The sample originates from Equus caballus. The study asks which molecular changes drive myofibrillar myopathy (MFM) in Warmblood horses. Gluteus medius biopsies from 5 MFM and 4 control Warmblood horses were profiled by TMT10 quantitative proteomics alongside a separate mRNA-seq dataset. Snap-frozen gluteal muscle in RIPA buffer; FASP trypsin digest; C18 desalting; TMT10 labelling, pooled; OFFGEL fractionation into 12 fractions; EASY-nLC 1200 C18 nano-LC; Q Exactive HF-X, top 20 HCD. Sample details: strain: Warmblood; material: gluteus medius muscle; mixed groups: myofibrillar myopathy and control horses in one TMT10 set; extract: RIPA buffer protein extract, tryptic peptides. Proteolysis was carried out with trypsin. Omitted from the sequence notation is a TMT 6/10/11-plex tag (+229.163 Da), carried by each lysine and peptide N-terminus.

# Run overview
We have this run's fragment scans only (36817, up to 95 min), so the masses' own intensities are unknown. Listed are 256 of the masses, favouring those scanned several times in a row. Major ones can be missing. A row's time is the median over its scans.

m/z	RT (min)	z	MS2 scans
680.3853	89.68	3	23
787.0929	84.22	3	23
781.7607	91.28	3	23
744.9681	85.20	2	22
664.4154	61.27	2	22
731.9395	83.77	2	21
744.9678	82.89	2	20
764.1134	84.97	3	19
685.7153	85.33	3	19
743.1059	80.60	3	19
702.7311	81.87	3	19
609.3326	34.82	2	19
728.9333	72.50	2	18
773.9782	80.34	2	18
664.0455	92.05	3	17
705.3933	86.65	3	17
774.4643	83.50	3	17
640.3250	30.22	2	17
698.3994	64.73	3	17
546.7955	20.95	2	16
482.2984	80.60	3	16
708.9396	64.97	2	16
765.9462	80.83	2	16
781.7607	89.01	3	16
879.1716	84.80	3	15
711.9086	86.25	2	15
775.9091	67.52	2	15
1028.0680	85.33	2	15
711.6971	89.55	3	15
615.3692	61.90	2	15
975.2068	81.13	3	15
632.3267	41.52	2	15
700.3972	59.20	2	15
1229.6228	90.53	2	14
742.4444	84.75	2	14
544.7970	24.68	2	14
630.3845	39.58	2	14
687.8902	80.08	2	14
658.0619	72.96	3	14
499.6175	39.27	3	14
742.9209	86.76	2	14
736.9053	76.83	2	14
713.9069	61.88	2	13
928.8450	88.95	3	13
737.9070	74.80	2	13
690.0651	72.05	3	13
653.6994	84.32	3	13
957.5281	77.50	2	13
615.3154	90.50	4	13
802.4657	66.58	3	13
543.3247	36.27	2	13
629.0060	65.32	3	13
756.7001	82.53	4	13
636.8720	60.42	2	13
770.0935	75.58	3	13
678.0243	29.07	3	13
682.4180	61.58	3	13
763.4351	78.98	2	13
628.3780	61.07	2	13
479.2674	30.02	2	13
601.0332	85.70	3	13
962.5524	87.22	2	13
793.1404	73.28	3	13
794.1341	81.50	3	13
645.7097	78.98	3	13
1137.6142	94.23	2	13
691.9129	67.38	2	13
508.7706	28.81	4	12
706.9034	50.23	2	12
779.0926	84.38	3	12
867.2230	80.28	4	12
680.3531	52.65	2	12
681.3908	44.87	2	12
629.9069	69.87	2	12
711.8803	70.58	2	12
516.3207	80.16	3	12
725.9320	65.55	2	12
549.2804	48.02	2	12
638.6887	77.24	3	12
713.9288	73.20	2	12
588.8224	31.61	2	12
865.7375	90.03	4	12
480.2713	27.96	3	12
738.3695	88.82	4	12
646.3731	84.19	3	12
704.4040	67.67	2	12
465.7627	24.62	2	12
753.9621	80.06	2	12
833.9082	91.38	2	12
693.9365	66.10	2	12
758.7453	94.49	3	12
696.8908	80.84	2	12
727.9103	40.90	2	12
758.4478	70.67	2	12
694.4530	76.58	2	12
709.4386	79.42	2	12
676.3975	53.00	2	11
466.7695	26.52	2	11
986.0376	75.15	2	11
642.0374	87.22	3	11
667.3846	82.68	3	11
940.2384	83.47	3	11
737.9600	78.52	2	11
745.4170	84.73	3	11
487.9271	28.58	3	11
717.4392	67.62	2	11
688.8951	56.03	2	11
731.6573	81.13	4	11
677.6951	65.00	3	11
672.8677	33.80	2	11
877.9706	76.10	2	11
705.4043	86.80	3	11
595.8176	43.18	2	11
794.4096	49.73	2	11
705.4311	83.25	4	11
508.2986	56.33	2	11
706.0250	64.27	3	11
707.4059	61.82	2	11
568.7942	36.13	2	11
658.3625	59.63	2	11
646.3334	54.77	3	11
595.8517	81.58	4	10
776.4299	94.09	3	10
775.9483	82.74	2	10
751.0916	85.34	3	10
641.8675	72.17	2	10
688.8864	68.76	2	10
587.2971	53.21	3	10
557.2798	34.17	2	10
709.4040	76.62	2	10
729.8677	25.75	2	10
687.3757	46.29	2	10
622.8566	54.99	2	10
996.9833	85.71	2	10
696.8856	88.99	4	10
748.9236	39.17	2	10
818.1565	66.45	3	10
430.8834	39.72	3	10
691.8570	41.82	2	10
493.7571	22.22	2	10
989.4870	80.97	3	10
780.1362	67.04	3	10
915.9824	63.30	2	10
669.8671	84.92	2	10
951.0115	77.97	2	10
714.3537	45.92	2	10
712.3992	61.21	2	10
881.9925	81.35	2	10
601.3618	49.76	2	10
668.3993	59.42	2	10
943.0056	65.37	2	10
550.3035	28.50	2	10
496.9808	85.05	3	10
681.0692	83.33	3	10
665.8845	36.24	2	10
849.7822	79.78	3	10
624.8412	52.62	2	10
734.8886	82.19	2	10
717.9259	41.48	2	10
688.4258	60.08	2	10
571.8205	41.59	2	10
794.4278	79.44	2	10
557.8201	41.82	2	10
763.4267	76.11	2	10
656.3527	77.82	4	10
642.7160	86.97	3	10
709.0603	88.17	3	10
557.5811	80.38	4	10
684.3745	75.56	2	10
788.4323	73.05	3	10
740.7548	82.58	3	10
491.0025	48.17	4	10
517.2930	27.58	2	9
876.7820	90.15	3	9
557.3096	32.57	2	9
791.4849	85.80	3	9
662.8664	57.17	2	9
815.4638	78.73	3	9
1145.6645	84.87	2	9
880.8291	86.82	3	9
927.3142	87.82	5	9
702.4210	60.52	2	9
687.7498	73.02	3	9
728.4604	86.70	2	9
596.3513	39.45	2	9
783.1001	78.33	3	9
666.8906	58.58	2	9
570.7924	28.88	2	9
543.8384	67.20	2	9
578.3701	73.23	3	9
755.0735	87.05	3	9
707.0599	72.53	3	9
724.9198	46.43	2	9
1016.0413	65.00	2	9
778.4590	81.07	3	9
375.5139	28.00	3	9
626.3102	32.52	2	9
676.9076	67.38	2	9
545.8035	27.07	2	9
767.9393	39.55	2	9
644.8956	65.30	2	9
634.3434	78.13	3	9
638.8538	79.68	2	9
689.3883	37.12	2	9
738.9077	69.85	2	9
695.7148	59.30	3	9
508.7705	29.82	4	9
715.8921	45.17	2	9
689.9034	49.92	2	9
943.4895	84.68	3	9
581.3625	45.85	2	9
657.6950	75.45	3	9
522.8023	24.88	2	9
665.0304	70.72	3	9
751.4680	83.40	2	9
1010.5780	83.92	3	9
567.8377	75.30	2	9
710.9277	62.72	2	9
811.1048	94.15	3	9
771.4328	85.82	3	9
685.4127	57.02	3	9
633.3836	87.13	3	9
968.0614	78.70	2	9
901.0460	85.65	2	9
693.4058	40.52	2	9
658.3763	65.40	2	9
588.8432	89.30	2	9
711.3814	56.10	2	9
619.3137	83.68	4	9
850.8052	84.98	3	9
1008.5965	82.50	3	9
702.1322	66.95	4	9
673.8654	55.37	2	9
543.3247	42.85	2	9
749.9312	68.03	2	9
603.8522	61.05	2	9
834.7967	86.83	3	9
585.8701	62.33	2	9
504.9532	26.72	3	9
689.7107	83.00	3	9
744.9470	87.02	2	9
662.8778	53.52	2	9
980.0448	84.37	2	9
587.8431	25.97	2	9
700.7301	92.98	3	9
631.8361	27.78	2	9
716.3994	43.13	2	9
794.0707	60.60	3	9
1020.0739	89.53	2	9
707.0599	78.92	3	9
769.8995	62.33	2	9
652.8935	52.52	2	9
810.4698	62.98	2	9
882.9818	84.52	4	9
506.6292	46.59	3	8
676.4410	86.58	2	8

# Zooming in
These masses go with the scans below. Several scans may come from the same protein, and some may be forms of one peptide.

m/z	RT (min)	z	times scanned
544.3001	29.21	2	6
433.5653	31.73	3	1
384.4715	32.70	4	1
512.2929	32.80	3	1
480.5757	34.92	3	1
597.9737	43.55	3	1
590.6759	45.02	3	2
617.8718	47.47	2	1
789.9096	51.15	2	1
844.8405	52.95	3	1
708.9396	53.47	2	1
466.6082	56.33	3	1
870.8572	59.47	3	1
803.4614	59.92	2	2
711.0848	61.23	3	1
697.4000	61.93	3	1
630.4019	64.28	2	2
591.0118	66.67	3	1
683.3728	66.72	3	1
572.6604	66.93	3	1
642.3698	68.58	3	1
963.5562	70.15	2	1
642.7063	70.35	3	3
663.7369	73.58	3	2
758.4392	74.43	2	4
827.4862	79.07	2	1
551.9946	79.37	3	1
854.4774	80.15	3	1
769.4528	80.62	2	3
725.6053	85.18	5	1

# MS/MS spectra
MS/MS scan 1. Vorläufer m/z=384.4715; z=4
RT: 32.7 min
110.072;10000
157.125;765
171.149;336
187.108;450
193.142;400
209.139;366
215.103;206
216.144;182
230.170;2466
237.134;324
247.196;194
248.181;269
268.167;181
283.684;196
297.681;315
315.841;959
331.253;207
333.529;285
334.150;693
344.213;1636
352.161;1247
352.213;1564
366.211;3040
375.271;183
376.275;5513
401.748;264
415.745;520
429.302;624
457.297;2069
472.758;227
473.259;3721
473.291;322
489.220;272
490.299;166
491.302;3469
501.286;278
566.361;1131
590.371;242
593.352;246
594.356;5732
Annotation:
  110.072 immonium H
  187.108 int VD-CO
  209.139 int HV-CO
  215.103 int VD
  230.170 cleaved tag
  237.134 int HV
  297.681 b3 2+
  315.841 b6 3+
  344.213 b1
  352.161 int HVD
  366.211 b4 2+
  376.275 y1
  415.745 b5 2+
  429.302 a2
  457.297 b2
  473.259 b6 2+
  473.291 y2-H2O
  489.220 int HHVD
  491.302 y2
  566.361 a3
  590.371 y3
  594.356 b3
Peptide: NLHHVDVDK
Conf.: near certain, 99%
From: Titin (TTN, A0A5F5PKC5)

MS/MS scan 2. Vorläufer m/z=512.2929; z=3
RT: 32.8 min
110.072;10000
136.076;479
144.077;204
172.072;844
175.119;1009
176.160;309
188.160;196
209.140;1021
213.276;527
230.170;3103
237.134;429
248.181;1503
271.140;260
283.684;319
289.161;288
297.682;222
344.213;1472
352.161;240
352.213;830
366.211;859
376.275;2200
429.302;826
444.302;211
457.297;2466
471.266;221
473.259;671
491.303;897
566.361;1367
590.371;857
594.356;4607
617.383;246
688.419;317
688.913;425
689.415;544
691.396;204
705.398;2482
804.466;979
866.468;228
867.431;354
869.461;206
Same neutral mass as scan 1, at another charge and at about the same time. Recurring here: scan 1's b2, b3, b3 2+, b4 2+, b6 2+, y1, y2 and y3.
Annotation:
  110.072 immonium H
  209.140 int HV-CO
  230.170 cleaved tag
  237.134 int HV
  297.682 b3 2+
  344.213 b1
  352.161 int HVD
  366.211 b4 2+
  376.275 y1
  429.302 a2
  457.297 b2
  471.266 y6 2+
  473.259 b6 2+
  491.303 y2
  566.361 a3
  590.371 y3
  594.356 b3
  705.398 y4
  804.466 y5
Peptide: NLHHVDVDK
Conf.: near certain, 99%
From: Titin (TTN, A0A5F5PKC5)

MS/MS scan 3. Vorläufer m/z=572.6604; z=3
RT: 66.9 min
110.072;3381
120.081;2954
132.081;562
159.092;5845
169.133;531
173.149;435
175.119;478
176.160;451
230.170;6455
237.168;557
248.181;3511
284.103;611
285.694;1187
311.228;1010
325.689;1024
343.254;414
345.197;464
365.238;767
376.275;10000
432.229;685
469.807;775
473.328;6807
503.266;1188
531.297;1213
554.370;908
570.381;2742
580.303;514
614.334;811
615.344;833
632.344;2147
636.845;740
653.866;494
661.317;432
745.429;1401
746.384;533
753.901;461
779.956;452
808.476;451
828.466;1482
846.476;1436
Annotation:
  159.092 immonium W
  230.170 cleaved tag
  237.168 y2 2+
  285.694 y3 2+
  345.197 b1
  376.275 y1
  432.229 b2
  473.328 y2
  531.297 b3
  570.381 y3
  614.334 b4-H2O
  632.344 b4
  745.429 b5
  828.466 b6-H2O
  846.476 b6
Peptide: DSVTLTWNPPK
Conf.: near certain, 99%
From: Titin (TTN, A0A5F5PKC5)

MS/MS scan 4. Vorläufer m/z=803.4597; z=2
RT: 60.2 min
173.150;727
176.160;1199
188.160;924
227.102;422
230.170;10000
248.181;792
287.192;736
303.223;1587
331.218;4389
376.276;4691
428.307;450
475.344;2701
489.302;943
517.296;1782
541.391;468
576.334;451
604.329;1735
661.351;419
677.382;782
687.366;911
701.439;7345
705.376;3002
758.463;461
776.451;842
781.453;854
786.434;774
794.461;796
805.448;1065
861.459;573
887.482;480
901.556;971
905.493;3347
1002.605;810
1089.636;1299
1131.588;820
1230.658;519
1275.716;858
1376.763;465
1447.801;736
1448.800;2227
Annotation:
  227.102 int PE
  230.170 cleaved tag
  303.223 a1
  331.218 b1
  376.276 y1
  475.344 y2
  489.302 a2
  517.296 b2
  576.334 a3
  604.329 b3
  677.382 a4
  687.366 b4-H2O
  701.439 y4
  705.376 b4
  786.434 b5-H2O
  794.461 precursor-H2O 2+
  887.482 b6-H2O
  901.556 y6
  905.493 b6
  1002.605 y7
  1089.636 y8
  1131.588 b8
  1230.658 b9
  1275.716 y9
Peptide: TWSTVTPEVK
Conf.: near certain, 99%
From: Titin (TTN, A0A5F5PKC5)

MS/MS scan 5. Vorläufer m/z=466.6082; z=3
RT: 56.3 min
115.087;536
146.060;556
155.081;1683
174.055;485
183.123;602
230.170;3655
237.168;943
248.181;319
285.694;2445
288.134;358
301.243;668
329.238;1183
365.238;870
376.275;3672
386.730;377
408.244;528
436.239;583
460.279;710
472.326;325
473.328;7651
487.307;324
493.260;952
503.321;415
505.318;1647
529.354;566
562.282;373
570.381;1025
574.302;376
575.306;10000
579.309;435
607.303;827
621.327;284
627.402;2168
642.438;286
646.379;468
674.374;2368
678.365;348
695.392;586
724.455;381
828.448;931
Annotation:
  155.081 int PG
  230.170 cleaved tag
  237.168 y2 2+
  285.694 y3 2+
  301.243 a1
  329.238 b1
  376.275 y1
  460.279 b2
  473.328 y2
  570.381 y3
  575.306 b3
  627.402 y4
  646.379 a4
  674.374 b4
  724.455 y5
  828.448 b6
Peptide: VMDVPGPPK
Conf.: near certain, 99%
From: Titin (TTN, A0A5F5PKC5)

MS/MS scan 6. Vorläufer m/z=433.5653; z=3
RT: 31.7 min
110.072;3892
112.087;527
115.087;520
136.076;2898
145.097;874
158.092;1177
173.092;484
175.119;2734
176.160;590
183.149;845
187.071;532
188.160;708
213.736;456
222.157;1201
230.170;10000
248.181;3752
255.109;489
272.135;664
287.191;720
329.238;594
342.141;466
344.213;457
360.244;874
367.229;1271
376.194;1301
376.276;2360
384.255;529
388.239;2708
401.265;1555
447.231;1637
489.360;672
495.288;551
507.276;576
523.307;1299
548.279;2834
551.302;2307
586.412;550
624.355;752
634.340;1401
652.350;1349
Annotation:
  112.087 immonium R-NH3
  136.076 immonium Y
  145.097 int TA-CO
  158.092 y1-NH3
  173.092 int TA
  175.119 y1
  230.170 cleaved tag
  272.135 y2-NH3
  287.191 b1
  360.244 a2
  376.194 y3
  388.239 b2
  447.231 y4
  523.307 a3
  548.279 y5
  551.302 b3
  624.355 a4
  634.340 b4-H2O
  652.350 b4
Peptide: GTYTVTASNR
Conf.: near certain, 99%
From: Titin (TTN, A0A5F5PKC5)

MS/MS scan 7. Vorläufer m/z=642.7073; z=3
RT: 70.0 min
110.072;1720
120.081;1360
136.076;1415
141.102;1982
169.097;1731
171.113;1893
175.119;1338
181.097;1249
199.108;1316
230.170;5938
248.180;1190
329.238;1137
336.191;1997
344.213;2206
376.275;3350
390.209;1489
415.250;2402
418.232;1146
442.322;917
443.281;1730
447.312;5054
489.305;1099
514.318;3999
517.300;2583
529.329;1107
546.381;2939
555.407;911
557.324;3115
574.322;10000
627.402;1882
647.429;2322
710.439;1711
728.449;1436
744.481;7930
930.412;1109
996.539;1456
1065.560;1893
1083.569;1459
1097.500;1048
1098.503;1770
Annotation:
  171.113 int VA
  181.097 int PT-H2O
  199.108 int PT
  230.170 cleaved tag
  376.275 y1
  418.232 b2
  447.312 y2
  489.305 a3
  517.300 b3
  546.381 y3
  574.322 b4
  647.429 y4
  744.481 y5
  996.539 b8
  1065.560 b9-H2O
  1083.569 b9
Peptide: MGVGPPLDSVPTVAK
Conf.: near certain, 99%
From: Titin (TTN, A0A5F5PKC5)
Likely interfering peptide: NAVITVPAYFNDSQR (3+, m/z 642.01): y1 175.119, y3 390.209, b2 415.250, b3 514.318, b4 627.402, b5 728.449, y9 1097.500

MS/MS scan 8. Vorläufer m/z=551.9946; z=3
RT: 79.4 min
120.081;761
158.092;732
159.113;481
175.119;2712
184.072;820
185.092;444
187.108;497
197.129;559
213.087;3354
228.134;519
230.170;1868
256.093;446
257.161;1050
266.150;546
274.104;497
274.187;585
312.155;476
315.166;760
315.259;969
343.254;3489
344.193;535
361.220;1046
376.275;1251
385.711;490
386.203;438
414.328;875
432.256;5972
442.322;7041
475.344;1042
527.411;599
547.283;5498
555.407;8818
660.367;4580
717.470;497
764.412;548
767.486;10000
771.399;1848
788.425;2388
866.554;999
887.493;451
Annotation:
  158.092 y1-NH3
  159.113 int SV-CO
  175.119 y1
  185.092 int PD-CO
  187.108 int SV
  213.087 int PD
  228.134 int VQ
  230.170 cleaved tag
  256.093 int DAS-H2O
  257.161 y2-NH3
  274.104 int DAS
  274.187 y2
  312.155 int PDV
  315.259 a1
  343.254 b1
  344.193 y3-NH3
  361.220 y3
  385.711 y7-H2O 2+
  386.203 y7-NH3 2+
  414.328 a2
  432.256 y4
  442.322 b2
  527.411 a3
  547.283 y5
  555.407 b3
  660.367 y6
  767.486 b5
  771.399 y7-NH3
  788.425 y7
  866.554 b6
  887.493 y8
Peptide: LVLPDVQLDASVR
Conf.: near certain, 99%
From: Titin (TTN, A0A5F5PKC5)

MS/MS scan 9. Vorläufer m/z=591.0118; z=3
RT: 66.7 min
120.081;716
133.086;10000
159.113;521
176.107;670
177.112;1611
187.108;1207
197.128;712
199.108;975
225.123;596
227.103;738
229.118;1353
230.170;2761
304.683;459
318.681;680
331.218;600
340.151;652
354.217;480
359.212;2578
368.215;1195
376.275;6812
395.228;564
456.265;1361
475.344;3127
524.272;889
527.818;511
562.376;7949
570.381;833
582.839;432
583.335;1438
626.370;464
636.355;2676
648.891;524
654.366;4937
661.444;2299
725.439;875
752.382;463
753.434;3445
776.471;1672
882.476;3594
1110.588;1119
Annotation:
  159.113 int VS-CO
  187.108 int VS
  199.108 int PT
  229.118 int VE
  230.170 cleaved tag
  359.212 b1
  376.275 y1
  395.228 int PPTV
  456.265 b2
  475.344 y2
  524.272 int PPTVE
  562.376 y3
  626.370 a4
  636.355 b4-H2O
  654.366 b4
  661.444 y4
  725.439 a5
  753.434 b5
  776.471 y5
  882.476 b6
  1110.588 b8
Peptide: EPPTVELDVSVK
Conf.: near certain, 99%
From: Titin (TTN, A0A5F5PKC5)

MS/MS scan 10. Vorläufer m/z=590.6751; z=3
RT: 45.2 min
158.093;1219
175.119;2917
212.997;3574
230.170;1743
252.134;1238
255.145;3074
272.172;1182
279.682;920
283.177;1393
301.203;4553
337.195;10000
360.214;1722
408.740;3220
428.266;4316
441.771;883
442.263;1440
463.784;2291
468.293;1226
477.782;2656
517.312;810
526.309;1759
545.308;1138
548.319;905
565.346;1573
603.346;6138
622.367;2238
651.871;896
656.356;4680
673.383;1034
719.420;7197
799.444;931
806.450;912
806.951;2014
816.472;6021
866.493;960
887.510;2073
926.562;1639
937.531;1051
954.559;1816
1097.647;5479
Annotation:
  158.093 y1-NH3
  175.119 y1
  230.170 cleaved tag
  252.134 int PPG
  255.145 y2-NH3
  272.172 y2
  279.682 b3 2+
  283.177 y5 2+
  337.195 b4 2+
  360.214 y7 2+
  408.740 y8 2+
  442.263 b6 2+
  468.293 y4
  477.782 b7 2+
  526.309 b8 2+
  545.308 int PPGPPV
  548.319 y5-NH3
  565.346 y5
  603.346 b10 2+
  622.367 y6
  651.871 b11 2+
  656.356 b4-NH3
  673.383 b4
  719.420 y7
  799.444 y8-NH3
  816.472 y8
  866.493 b6-NH3
  887.510 y9
  926.562 a7
  937.531 b7-NH3
  954.559 b7
  1097.647 y11
Peptide: TARDPIAPPGPPVPR
Conf.: near certain, 99%
From: Titin (TTN, A0A5F5PKC5)

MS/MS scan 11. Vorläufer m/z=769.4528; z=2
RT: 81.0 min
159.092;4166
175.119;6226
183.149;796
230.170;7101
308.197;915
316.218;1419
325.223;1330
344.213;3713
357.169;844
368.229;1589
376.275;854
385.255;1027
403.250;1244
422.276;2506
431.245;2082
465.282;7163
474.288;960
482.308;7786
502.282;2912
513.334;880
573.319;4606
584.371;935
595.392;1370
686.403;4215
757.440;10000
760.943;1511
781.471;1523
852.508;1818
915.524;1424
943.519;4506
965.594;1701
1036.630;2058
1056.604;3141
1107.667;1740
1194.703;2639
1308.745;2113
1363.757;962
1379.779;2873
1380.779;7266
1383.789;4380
Annotation:
  159.092 immonium W
  175.119 y1
  230.170 cleaved tag
  308.197 int LPP
  316.218 a1
  344.213 b1
  368.229 y3-NH3
  385.255 y3
  403.250 a2
  431.245 b2
  465.282 y4-NH3
  474.288 a3
  482.308 y4
  502.282 b3
  573.319 b4
  595.392 y5
  686.403 b5
  757.440 b6
  760.943 precursor-NH3 2+
  781.471 y6
  852.508 y7
  915.524 a7
  943.519 b7
  965.594 y8
  1036.630 y9
  1056.604 b8
  1107.667 y10
  1194.703 y11
Peptide: NSAALAWLPPLR
Conf.: near certain, 99%
From: Titin (TTN, A0A5F5PKC5)

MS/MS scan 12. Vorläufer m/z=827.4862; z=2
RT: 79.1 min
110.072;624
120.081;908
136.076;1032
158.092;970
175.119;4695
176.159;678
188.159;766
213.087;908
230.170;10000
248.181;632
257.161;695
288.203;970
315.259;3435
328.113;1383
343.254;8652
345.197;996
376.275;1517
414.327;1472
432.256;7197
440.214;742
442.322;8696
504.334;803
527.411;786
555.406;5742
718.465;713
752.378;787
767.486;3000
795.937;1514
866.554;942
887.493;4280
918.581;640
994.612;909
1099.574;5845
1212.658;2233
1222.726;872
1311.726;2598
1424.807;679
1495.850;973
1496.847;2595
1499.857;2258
The same neutral mass as scan 8, at another charge and at about the same time. Shared peaks include that scan's b1, b2, b3, b5, b6, y1, y4 and y8.
Annotation:
  158.092 y1-NH3
  175.119 y1
  213.087 int PD
  230.170 cleaved tag
  257.161 y2-NH3
  315.259 a1
  343.254 b1
  414.327 a2
  432.256 y4
  440.214 int PDVQ
  442.322 b2
  527.411 a3
  555.406 b3
  767.486 b5
  866.554 b6
  887.493 y8
  994.612 b7
  1099.574 y10
  1212.658 y11
  1222.726 b9
  1311.726 y12
Peptide: LVLPDVQLDASVR
Conf.: near certain, 99%
From: Titin (TTN, A0A5F5PKC5)

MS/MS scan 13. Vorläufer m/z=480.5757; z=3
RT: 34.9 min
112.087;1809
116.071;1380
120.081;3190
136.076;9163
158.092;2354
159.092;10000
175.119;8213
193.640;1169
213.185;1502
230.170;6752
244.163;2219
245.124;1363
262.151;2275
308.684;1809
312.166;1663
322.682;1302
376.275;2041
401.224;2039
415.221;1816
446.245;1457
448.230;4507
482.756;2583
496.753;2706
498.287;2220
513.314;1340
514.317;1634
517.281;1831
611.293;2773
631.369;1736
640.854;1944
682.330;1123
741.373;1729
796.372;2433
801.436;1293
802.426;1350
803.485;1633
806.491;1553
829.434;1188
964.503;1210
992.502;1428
Annotation:
  112.087 immonium R-NH3
  136.076 immonium Y
  158.092 y1-NH3
  159.092 immonium W
  175.119 y1
  193.640 b1 2+
  230.170 cleaved tag
  245.124 y2-NH3
  262.151 y2
  322.682 b3 2+
  415.221 b6 2+
  448.230 y3
  496.753 b7 2+
  498.287 b2-NH3
  611.293 y4
  682.330 y5
  741.373 b5-NH3
  796.372 y7
  801.436 a6
  829.434 b6
  964.503 a7
  992.502 b7
Peptide: REEGGAYWSR
Conf.: near certain, 99%
From: Titin (TTN, A0A5F5PKC5)

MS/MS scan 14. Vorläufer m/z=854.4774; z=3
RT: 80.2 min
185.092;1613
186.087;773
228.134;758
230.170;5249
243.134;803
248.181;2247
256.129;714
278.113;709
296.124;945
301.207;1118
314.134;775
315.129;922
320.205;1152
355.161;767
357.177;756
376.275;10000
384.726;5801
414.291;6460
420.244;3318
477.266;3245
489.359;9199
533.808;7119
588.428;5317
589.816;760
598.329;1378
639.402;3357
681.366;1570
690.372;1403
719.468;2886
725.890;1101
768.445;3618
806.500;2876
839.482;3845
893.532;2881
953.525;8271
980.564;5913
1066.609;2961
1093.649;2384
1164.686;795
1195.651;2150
Annotation:
  186.087 int AN
  228.134 int NI
  230.170 cleaved tag
  243.134 int IE
  301.207 b1
  315.129 int EAN
  355.161 int PQE
  357.177 int NIE
  376.275 y1
  414.291 b2
  489.359 y2
  588.428 y3
  639.402 b4
  719.468 y4
  768.445 b5
  806.500 y5
  839.482 b6
  893.532 y6
  953.525 b7
  980.564 y7
  1066.609 b8
  1093.649 y8
  1164.686 y9
  1195.651 b9
Peptide: ALPQEANIETTAISSSMVIK
Conf.: near certain, 99%
From: Titin (TTN, A0A5F5PKC5)

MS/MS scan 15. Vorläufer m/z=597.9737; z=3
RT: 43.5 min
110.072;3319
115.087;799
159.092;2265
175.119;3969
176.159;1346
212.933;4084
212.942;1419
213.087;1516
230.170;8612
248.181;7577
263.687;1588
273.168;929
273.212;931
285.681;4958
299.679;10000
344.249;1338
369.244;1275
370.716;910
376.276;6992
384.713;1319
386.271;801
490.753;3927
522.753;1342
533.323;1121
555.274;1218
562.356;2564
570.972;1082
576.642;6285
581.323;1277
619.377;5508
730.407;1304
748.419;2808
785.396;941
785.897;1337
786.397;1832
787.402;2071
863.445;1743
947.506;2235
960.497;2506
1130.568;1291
Annotation:
  159.092 immonium W
  230.170 cleaved tag
  273.168 y2-NH3 2+
  299.679 b3 2+
  376.276 y1
  386.271 b1
  522.753 b7 2+
  562.356 y2
  576.642 precursor-CH4SO 3+
  581.323 b3-NH3
  619.377 y3
  730.407 y4-H2O
  748.419 y4
  863.445 y5
  960.497 y6
  1130.568 y8-CH4SO
Peptide: RPDM(+15.99)SPDEGWK
Conf.: near certain, 99%
From: Titin (TTN, A0A5F5PKC5)

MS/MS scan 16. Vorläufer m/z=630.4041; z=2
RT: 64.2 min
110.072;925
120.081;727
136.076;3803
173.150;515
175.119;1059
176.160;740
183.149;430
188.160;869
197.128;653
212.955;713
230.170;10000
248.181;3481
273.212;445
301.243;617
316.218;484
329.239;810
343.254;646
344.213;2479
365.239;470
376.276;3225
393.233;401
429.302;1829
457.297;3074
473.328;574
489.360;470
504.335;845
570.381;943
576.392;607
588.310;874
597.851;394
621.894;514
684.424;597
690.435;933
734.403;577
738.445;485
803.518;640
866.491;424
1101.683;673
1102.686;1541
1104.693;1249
Annotation:
  230.170 cleaved tag
  316.218 a1
  344.213 b1
  376.276 y1
  429.302 a2
  457.297 b2
  489.360 y2
  570.381 b3
  576.392 y3
  621.894 precursor-NH3 2+
  684.424 b4
  690.435 y4
  803.518 y5
Peptide: NLLNSLK
Conf.: near certain, 99%
From: Titin (TTN, A0A5F5PKC5)

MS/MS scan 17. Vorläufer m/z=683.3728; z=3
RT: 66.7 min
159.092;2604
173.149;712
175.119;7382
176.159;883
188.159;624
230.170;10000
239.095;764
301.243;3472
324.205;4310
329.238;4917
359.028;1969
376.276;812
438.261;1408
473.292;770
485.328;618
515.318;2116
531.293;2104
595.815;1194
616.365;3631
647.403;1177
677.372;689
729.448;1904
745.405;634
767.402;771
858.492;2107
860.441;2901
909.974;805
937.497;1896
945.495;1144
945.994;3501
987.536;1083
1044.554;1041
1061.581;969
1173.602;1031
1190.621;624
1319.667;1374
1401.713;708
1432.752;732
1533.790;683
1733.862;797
Annotation:
  159.092 immonium W
  175.119 y1
  230.170 cleaved tag
  301.243 a1
  324.205 y3 2+
  329.238 b1
  438.261 y5 2+
  473.292 int DK
  515.318 b2
  531.293 y7 2+
  595.815 y8 2+
  616.365 b3
  647.403 y3
  677.372 precursor-H2O 3+
  729.448 b4
  745.405 y4-NH3
  767.402 y11 2+
  858.492 b5
  860.441 y12 2+
  937.497 b12 2+
  987.536 b6
  1044.554 b7
  1061.581 y7
  1173.602 b8
  1190.621 y8
  1319.667 y9
  1401.713 b10
  1432.752 y10
  1533.790 y11
Peptide: VWTIEEGELDKDR
Conf.: near certain, 99%
From: Titin (TTN, A0A5F5PKC5)

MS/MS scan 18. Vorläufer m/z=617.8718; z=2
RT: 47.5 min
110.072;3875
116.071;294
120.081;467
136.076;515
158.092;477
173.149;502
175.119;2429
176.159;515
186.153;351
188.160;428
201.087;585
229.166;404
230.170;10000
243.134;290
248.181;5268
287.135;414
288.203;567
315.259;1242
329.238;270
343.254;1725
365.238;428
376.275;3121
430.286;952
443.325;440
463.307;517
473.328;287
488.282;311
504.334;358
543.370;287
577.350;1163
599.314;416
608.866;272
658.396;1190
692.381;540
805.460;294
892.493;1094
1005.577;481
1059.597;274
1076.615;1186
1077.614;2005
Annotation:
  230.170 cleaved tag
  315.259 a1
  343.254 b1
  376.275 y1
  430.286 b2
  463.307 y2
  543.370 b3
  577.350 y3
  608.866 precursor-H2O 2+
  658.396 b4
  692.381 y4
  805.460 y5
  892.493 y6
Peptide: LSIDNSK
Conf.: near certain, 99%
From: Titin (TTN, A0A5F5PKC5)

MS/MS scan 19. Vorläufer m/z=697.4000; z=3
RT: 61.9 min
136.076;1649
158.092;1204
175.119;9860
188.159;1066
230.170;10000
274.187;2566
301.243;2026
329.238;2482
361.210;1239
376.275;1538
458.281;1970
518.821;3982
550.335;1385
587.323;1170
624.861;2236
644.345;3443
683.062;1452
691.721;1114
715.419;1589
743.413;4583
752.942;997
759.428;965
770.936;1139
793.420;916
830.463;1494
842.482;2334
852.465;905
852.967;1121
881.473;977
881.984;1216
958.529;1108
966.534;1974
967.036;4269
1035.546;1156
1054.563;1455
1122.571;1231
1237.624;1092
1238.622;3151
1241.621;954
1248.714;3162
Annotation:
  136.076 immonium Y
  158.092 y1-NH3
  175.119 y1
  230.170 cleaved tag
  301.243 a1
  329.238 b1
  458.281 b2
  518.821 y6 2+
  550.335 y4
  587.323 b3
  624.861 y8 2+
  644.345 b4
  691.721 precursor-NH3 3+
  715.419 y10-NH3 2+
  743.413 b5
  770.936 b10 2+
  842.482 b6
  852.465 b11 2+
  852.967 b11 2+ 13C
  1054.563 b8
  1248.714 y8
Peptide: VEEGVVPDKEYVLR
Conf.: near certain, 99%
From: Titin (TTN, A0A5F5PKC5)
Likely interfering peptide: MIEGVAYEVR (2+, m/z 698.38): y2 274.187, b5 759.428, y7 793.420, b6 830.463, y9 1035.546, b8 1122.571

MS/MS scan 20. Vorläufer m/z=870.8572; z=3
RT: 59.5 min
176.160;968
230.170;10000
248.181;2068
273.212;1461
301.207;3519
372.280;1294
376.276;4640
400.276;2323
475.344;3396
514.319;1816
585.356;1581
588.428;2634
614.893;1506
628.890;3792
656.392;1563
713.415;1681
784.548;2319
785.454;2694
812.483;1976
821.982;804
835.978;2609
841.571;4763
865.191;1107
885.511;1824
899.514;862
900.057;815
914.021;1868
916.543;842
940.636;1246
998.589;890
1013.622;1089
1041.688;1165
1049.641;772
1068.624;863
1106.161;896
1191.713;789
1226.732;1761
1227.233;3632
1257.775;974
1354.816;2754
Annotation:
  230.170 cleaved tag
  273.212 a1
  301.207 b1
  372.280 a2
  376.276 y1
  400.276 b2
  475.344 y2
  514.319 b3
  585.356 b4
  588.428 y3
  628.890 b9 2+
  656.392 b5
  713.415 b6
  784.548 y5
  785.454 b12 2+
  812.483 b7
  835.978 b13 2+
  841.571 y6
  865.191 precursor-NH3 3+
  885.511 b14 2+
  899.514 b8
  900.057 y13 2+
  914.021 b15 2+
  940.636 y7
  1013.622 y16 2+
  1041.688 y8
  1068.624 b18 2+
  1106.161 y18 2+
  1354.816 y11
Peptide: AVNAAGVSKPSETVGPVIVK
Conf.: near certain, 99%
From: Titin (TTN, A0A5F5PKC5)

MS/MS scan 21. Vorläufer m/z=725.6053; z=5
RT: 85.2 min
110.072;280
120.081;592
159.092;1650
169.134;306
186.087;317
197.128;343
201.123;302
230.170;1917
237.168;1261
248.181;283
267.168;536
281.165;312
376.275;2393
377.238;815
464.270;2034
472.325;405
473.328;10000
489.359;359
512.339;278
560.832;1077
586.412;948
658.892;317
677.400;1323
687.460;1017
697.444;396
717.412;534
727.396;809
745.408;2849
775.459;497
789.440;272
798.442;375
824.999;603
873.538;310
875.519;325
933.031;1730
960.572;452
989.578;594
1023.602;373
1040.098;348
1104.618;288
Annotation:
  120.081 immonium F
  159.092 immonium W
  169.134 int PV-CO
  186.087 int NA
  197.128 int PV
  201.123 int VT
  230.170 cleaved tag
  237.168 y2 2+
  376.275 y1
  377.238 b1
  464.270 b2
  473.328 y2
  512.339 int PGK
  586.412 y3
  677.400 b9 2+
  687.460 y4
  717.412 b10-NH3 2+
  727.396 b5-H2O
  745.408 b5
  775.459 b11 2+
  824.999 b12 2+
  873.538 y5
  875.519 b13 2+
  933.031 b14 2+
  960.572 y6
  989.578 b15 2+
  1040.098 b16 2+
  1104.618 b17 2+
Peptide: FSPPSPPGKPVVTDITENAATVSWTLPK
Conf.: near certain, 99%
From: Titin (TTN, A0A5F5PKC5)

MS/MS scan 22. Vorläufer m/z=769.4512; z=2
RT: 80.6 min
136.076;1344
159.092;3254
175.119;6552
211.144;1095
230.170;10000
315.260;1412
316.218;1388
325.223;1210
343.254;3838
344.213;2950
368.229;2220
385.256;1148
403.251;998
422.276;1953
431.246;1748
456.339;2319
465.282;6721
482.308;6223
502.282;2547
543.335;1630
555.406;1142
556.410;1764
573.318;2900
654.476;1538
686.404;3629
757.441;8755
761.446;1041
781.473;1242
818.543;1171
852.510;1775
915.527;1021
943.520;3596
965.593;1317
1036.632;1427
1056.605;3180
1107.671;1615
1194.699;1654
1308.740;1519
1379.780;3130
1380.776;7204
The same precursor as scan 11 and at about the same time. Recurring here: scan 11's y3, y4, y6, y7, y8, y9, y10 and y11.
Annotation:
  159.092 immonium W
  175.119 y1
  211.144 int LP
  230.170 cleaved tag
  316.218 a1
  344.213 b1
  368.229 y3-NH3
  385.256 y3
  403.251 a2
  431.246 b2
  465.282 y4-NH3
  482.308 y4
  502.282 b3
  573.318 b4
  686.404 b5
  757.441 b6
  781.473 y6
  852.510 y7
  915.527 a7
  943.520 b7
  965.593 y8
  1036.632 y9
  1056.605 b8
  1107.671 y10
  1194.699 y11
Peptide: NSAALAWLPPLR
Conf.: near certain, 99%
From: Titin (TTN, A0A5F5PKC5)

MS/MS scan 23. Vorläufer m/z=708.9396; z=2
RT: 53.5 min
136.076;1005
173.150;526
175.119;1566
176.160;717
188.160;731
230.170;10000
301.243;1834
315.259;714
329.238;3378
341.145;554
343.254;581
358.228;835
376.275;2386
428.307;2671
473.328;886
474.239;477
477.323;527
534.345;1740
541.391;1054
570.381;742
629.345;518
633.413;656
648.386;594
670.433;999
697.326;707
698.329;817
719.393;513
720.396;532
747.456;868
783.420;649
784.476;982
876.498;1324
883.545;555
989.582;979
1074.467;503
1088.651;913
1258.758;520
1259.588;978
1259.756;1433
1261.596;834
Annotation:
  230.170 cleaved tag
  301.243 a1
  329.238 b1
  376.275 y1
  428.307 b2
  477.323 y2
  534.345 y3
  541.391 b3
  633.413 y4
  670.433 b4
  747.456 y5
  784.476 b5
  876.498 y6
  883.545 b6
  989.582 y7
  1088.651 y8
Peptide: VVIENVGTK
Conf.: near certain, 99%
From: Titin (TTN, A0A5F5PKC5)

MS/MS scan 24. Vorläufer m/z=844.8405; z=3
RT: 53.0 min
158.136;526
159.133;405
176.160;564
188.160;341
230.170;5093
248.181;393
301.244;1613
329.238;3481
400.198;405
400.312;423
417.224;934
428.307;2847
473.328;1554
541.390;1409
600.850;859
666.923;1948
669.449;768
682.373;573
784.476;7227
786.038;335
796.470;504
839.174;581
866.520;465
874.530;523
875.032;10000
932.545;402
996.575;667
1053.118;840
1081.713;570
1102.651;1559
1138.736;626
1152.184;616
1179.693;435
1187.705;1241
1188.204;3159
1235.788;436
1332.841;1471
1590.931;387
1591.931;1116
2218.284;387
Annotation:
  230.170 cleaved tag
  301.244 a1
  329.238 b1
  400.312 a2
  417.224 int PYR
  428.307 b2
  473.328 y2
  541.390 b3
  600.850 b8 2+
  666.923 y9 2+
  669.449 b4
  784.476 b5
  839.174 precursor-NH3 3+
  866.520 y12-NH3 2+
  875.032 y12 2+
  932.545 y13 2+
  996.575 y14 2+
  1053.118 y15 2+
  1081.713 y6
  1102.651 y16 2+
  1138.736 y7
  1235.788 y8
  1332.841 y9
Peptide: VVIQDPYRPPGPPGKPK
Conf.: near certain, 99%
From: Titin (TTN, A0A5F5PKC5)

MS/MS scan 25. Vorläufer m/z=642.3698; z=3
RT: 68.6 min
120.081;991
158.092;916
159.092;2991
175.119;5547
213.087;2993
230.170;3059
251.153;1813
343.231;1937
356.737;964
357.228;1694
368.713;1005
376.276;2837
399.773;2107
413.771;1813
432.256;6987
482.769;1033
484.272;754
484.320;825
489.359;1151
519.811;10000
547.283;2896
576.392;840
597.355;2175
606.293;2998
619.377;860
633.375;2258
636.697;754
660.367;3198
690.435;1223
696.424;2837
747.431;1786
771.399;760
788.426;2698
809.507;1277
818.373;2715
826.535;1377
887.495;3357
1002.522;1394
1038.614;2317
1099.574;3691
Against scan 8, the neutral mass is about 271.13 Da heavier. Shared peaks include scan 8's y1, y4, y5, y6, y7 and y8. Shifted by that mass: scan 8's b3 to 826.535 (b5 here), b5 to 1038.614 (b7 here).
Annotation:
  158.092 y1-NH3
  175.119 y1
  213.087 int PD
  230.170 cleaved tag
  251.153 b2 2+
  357.228 b4 2+
  413.771 b5 2+
  432.256 y4
  484.272 b2-NH3
  519.811 b7 2+
  547.283 y5
  597.355 b3-NH3
  633.375 b9 2+
  636.697 precursor-NH3 3+
  660.367 y6
  696.424 b4-NH3
  747.431 b11 2+
  771.399 y7-NH3
  788.426 y7
  809.507 b5-NH3
  826.535 b5
  887.495 y8
  1002.522 y9
  1038.614 b7
  1099.574 y10
Peptide: DRLVLPDVQLDASVR
Conf.: near certain, 99%
From: Titin (TTN, A0A5F5PKC5)

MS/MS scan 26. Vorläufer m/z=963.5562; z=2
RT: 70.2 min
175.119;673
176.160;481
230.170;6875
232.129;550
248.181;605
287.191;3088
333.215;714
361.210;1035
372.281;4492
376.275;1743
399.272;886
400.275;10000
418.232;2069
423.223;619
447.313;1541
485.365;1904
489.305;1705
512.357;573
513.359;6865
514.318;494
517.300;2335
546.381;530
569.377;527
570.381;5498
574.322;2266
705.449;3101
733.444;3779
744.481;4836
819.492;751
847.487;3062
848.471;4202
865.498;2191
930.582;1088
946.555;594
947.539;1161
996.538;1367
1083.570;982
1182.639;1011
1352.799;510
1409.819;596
Same neutral mass as scan 7, in a different charge state and at about the same time. Recurring here: scan 7's b3, b4, b8, b9, y1, y2, y3 and y5.
Annotation:
  230.170 cleaved tag
  333.215 a1
  361.210 b1
  376.275 y1
  418.232 b2
  423.223 int PPLD
  447.313 y2
  489.305 a3
  517.300 b3
  546.381 y3
  574.322 b4
  744.481 y5
  930.582 y7
  996.538 b8
  1083.570 b9
  1182.639 b10
  1352.799 y11
  1409.819 y12
Peptide: MGVGPPLDSVPTVAK
Conf.: near certain, 99%
From: Titin (TTN, A0A5F5PKC5)

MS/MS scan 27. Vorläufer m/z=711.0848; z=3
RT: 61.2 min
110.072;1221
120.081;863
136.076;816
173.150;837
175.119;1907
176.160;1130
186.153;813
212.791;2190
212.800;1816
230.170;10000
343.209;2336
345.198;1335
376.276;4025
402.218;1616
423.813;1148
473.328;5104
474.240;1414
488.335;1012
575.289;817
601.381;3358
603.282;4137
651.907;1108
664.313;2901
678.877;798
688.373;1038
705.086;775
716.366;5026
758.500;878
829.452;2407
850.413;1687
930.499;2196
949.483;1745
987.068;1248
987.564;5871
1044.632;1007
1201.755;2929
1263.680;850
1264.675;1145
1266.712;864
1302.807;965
Annotation:
  230.170 cleaved tag
  345.198 b1
  376.276 y1
  423.813 y3 2+
  474.240 b2
  488.335 y4 2+
  575.289 a3
  601.381 y6 2+
  603.282 b3
  651.907 y7 2+
  688.373 a4
  705.086 precursor-H2O 3+
  716.366 b4
  829.452 b5
  930.499 b6
  1201.755 y6
  1302.807 y7
Peptide: DEEIITPEEIKK
Conf.: near certain, 99%
From: Titin (TTN, A0A5F5PKC5)

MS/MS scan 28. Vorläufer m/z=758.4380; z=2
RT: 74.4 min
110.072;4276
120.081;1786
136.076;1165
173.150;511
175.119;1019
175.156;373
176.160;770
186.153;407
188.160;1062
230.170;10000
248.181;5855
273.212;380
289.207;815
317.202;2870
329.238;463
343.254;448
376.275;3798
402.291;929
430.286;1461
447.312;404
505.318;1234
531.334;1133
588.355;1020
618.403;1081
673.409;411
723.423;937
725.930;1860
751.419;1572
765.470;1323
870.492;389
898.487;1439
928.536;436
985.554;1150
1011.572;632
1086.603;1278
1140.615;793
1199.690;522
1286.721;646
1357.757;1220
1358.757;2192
Annotation:
  120.081 immonium F
  136.076 immonium Y
  230.170 cleaved tag
  289.207 a1
  317.202 b1
  376.275 y1
  402.291 a2
  430.286 b2
  505.318 y2
  531.334 b3
  588.355 b4
  618.403 y3
  723.423 a5
  751.419 b5
  765.470 y4
  870.492 a6
  898.487 b6
  928.536 y5
  985.554 y6
  1011.572 b7
  1086.603 y7
  1140.615 b8
  1199.690 y8
Peptide: SITGYFLEK
Conf.: near certain, 99%
From: Titin (TTN, A0A5F5PKC5)

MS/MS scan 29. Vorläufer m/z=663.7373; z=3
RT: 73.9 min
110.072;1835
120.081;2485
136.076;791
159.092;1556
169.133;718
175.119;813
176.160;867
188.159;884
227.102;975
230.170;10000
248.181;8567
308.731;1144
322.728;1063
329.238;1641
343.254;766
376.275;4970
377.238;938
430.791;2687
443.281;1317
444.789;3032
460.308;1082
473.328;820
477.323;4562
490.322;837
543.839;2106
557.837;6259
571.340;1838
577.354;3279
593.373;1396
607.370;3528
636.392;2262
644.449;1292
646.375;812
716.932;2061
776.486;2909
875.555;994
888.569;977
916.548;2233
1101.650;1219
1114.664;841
Annotation:
  120.081 immonium F
  159.092 immonium W
  227.102 int PE
  230.170 cleaved tag
  322.728 b2 2+
  376.275 y1
  444.789 b4 2+
  477.323 y2
  557.837 b6 2+
  607.370 b7 2+
  644.449 b2
  646.375 y3-NH3
  776.486 y4
  875.555 y5
  888.569 b4
  1101.650 y7
  1114.664 b6
Peptide: GKPFPEVLWTK
Conf.: near certain, 99%
From: Titin (TTN, A0A5F5PKC5)

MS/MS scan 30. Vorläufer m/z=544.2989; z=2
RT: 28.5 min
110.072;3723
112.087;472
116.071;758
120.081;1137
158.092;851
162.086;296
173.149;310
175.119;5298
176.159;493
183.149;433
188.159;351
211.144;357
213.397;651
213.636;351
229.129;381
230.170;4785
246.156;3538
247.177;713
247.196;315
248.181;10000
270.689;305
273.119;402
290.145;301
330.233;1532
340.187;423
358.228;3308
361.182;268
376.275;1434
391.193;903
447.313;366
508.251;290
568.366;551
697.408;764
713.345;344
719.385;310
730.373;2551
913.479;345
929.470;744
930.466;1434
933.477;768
Annotation:
  112.087 immonium R-NH3
  158.092 y1-NH3
  175.119 y1
  230.170 cleaved tag
  273.119 y2-NH3
  290.145 y2
  330.233 a1
  340.187 int PIE
  358.228 b1
  391.193 y3
  568.366 b3
  697.408 b4
  713.345 y6-NH3
  730.373 y6
  913.479 b6
Peptide: QPIETDR
Conf.: near certain, 99%
From: Titin (TTN, A0A5F5PKC5)

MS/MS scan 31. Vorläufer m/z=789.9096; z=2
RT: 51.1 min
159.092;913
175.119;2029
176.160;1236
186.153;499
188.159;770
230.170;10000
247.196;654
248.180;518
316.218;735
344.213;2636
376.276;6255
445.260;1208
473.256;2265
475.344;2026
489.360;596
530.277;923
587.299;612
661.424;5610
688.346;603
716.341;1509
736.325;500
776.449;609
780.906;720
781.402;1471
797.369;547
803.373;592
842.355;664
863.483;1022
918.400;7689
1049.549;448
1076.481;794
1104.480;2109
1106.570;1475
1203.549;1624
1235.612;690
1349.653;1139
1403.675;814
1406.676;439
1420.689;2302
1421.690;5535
Annotation:
  159.092 immonium W
  230.170 cleaved tag
  316.218 a1
  344.213 b1
  376.276 y1
  445.260 a2
  473.256 b2
  475.344 y2
  530.277 b3
  587.299 b4
  661.424 y3
  688.346 a5
  716.341 b5
  776.449 y4
  780.906 precursor-H2O 2+
  781.402 precursor-NH3 2+
  803.373 b6
  863.483 y5
  918.400 b7
  1049.549 y7
  1076.481 a8
  1104.480 b8
  1106.570 y8
  1203.549 b9
  1235.612 y9
Peptide: NEGGESDWVK
Conf.: near certain, 99%
From: Titin (TTN, A0A5F5PKC5)

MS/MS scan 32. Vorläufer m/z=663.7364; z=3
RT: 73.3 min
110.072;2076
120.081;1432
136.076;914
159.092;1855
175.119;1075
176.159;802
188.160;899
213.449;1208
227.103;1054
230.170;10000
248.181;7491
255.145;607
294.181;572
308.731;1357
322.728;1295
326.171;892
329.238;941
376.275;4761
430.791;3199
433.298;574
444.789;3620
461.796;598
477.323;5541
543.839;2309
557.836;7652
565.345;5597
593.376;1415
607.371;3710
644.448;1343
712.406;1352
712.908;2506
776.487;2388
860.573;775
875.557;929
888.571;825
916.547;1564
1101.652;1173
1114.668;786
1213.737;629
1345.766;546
The same precursor as scan 29. Shared peaks include scan 29's b6, b6 2+, b7 2+, y1, y2, y4, y5 and y7.
Annotation:
  120.081 immonium F
  159.092 immonium W
  227.103 int PE
  230.170 cleaved tag
  322.728 b2 2+
  326.171 int PEV
  376.275 y1
  444.789 b4 2+
  477.323 y2
  557.836 b6 2+
  607.371 b7 2+
  644.448 b2
  776.487 y4
  860.573 a4
  875.557 y5
  888.571 b4
  1101.652 y7
  1114.668 b6
  1213.737 b7
  1345.766 y9
Peptide: GKPFPEVLWTK
Conf.: near certain, 99%
From: Titin (TTN, A0A5F5PKC5)

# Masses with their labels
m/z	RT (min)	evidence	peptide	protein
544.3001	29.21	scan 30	QPIETDR	TTN
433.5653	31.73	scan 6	GTYTVTASNR	TTN
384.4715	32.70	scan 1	NLHHVDVDK	TTN
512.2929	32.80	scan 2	NLHHVDVDK	TTN
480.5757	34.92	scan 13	REEGGAYWSR	TTN
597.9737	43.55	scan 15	RPDM(+15.99)SPDEGWK	TTN
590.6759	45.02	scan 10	TARDPIAPPGPPVPR	TTN
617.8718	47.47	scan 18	LSIDNSK	TTN
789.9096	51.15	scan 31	NEGGESDWVK	TTN
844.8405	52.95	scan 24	VVIQDPYRPPGPPGKPK	TTN
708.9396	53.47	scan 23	VVIENVGTK	TTN
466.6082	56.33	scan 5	VMDVPGPPK	TTN
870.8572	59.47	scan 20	AVNAAGVSKPSETVGPVIVK	TTN
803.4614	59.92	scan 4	TWSTVTPEVK	TTN
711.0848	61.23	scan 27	DEEIITPEEIKK	TTN
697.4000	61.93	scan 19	VEEGVVPDKEYVLR	TTN
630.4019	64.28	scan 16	NLLNSLK	TTN
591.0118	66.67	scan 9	EPPTVELDVSVK	TTN
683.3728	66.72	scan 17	VWTIEEGELDKDR	TTN
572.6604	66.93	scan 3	DSVTLTWNPPK	TTN
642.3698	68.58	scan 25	DRLVLPDVQLDASVR	TTN
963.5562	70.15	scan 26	MGVGPPLDSVPTVAK	TTN
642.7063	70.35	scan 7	MGVGPPLDSVPTVAK	TTN
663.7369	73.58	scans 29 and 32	GKPFPEVLWTK	TTN
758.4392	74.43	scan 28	SITGYFLEK	TTN
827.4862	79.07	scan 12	LVLPDVQLDASVR	TTN
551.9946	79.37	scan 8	LVLPDVQLDASVR	TTN
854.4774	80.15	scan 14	ALPQEANIETTAISSSMVIK	TTN
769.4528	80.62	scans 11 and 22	NSAALAWLPPLR	TTN
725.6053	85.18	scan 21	FSPPSPPGKPVVTDITENAATVSWTLPK	TTN

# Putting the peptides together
- Scans 1, 2, 3, 4, 5, 6, 7, 8, 9, 10, 11, 12, 13, 14, 15, 16, 17, 18, 19, 20, 21, 22, 23, 24, 25, 26, 27, 28, 29, 30, 31 and 32: 27 peptides of Titin (TTN, A0A5F5PKC5). These scans cover residues 15236-15249, 15606-15617, 15644-15650, 15844-15850, 15885-15899, 15990-16001, 16027-16048, 16135-16141, 16363-16372, 16480-16496, 16528-16537, 16798-16806, 16983-17002, 17407-17421, 17454-17473, 17621-17631, 18305-18313, 18574-18588, 18591-18618, 19069-19078, 19117-19127, 19316-19324, 19429-19439, 19634-19643 and 19703-19714 of its 34359 residues.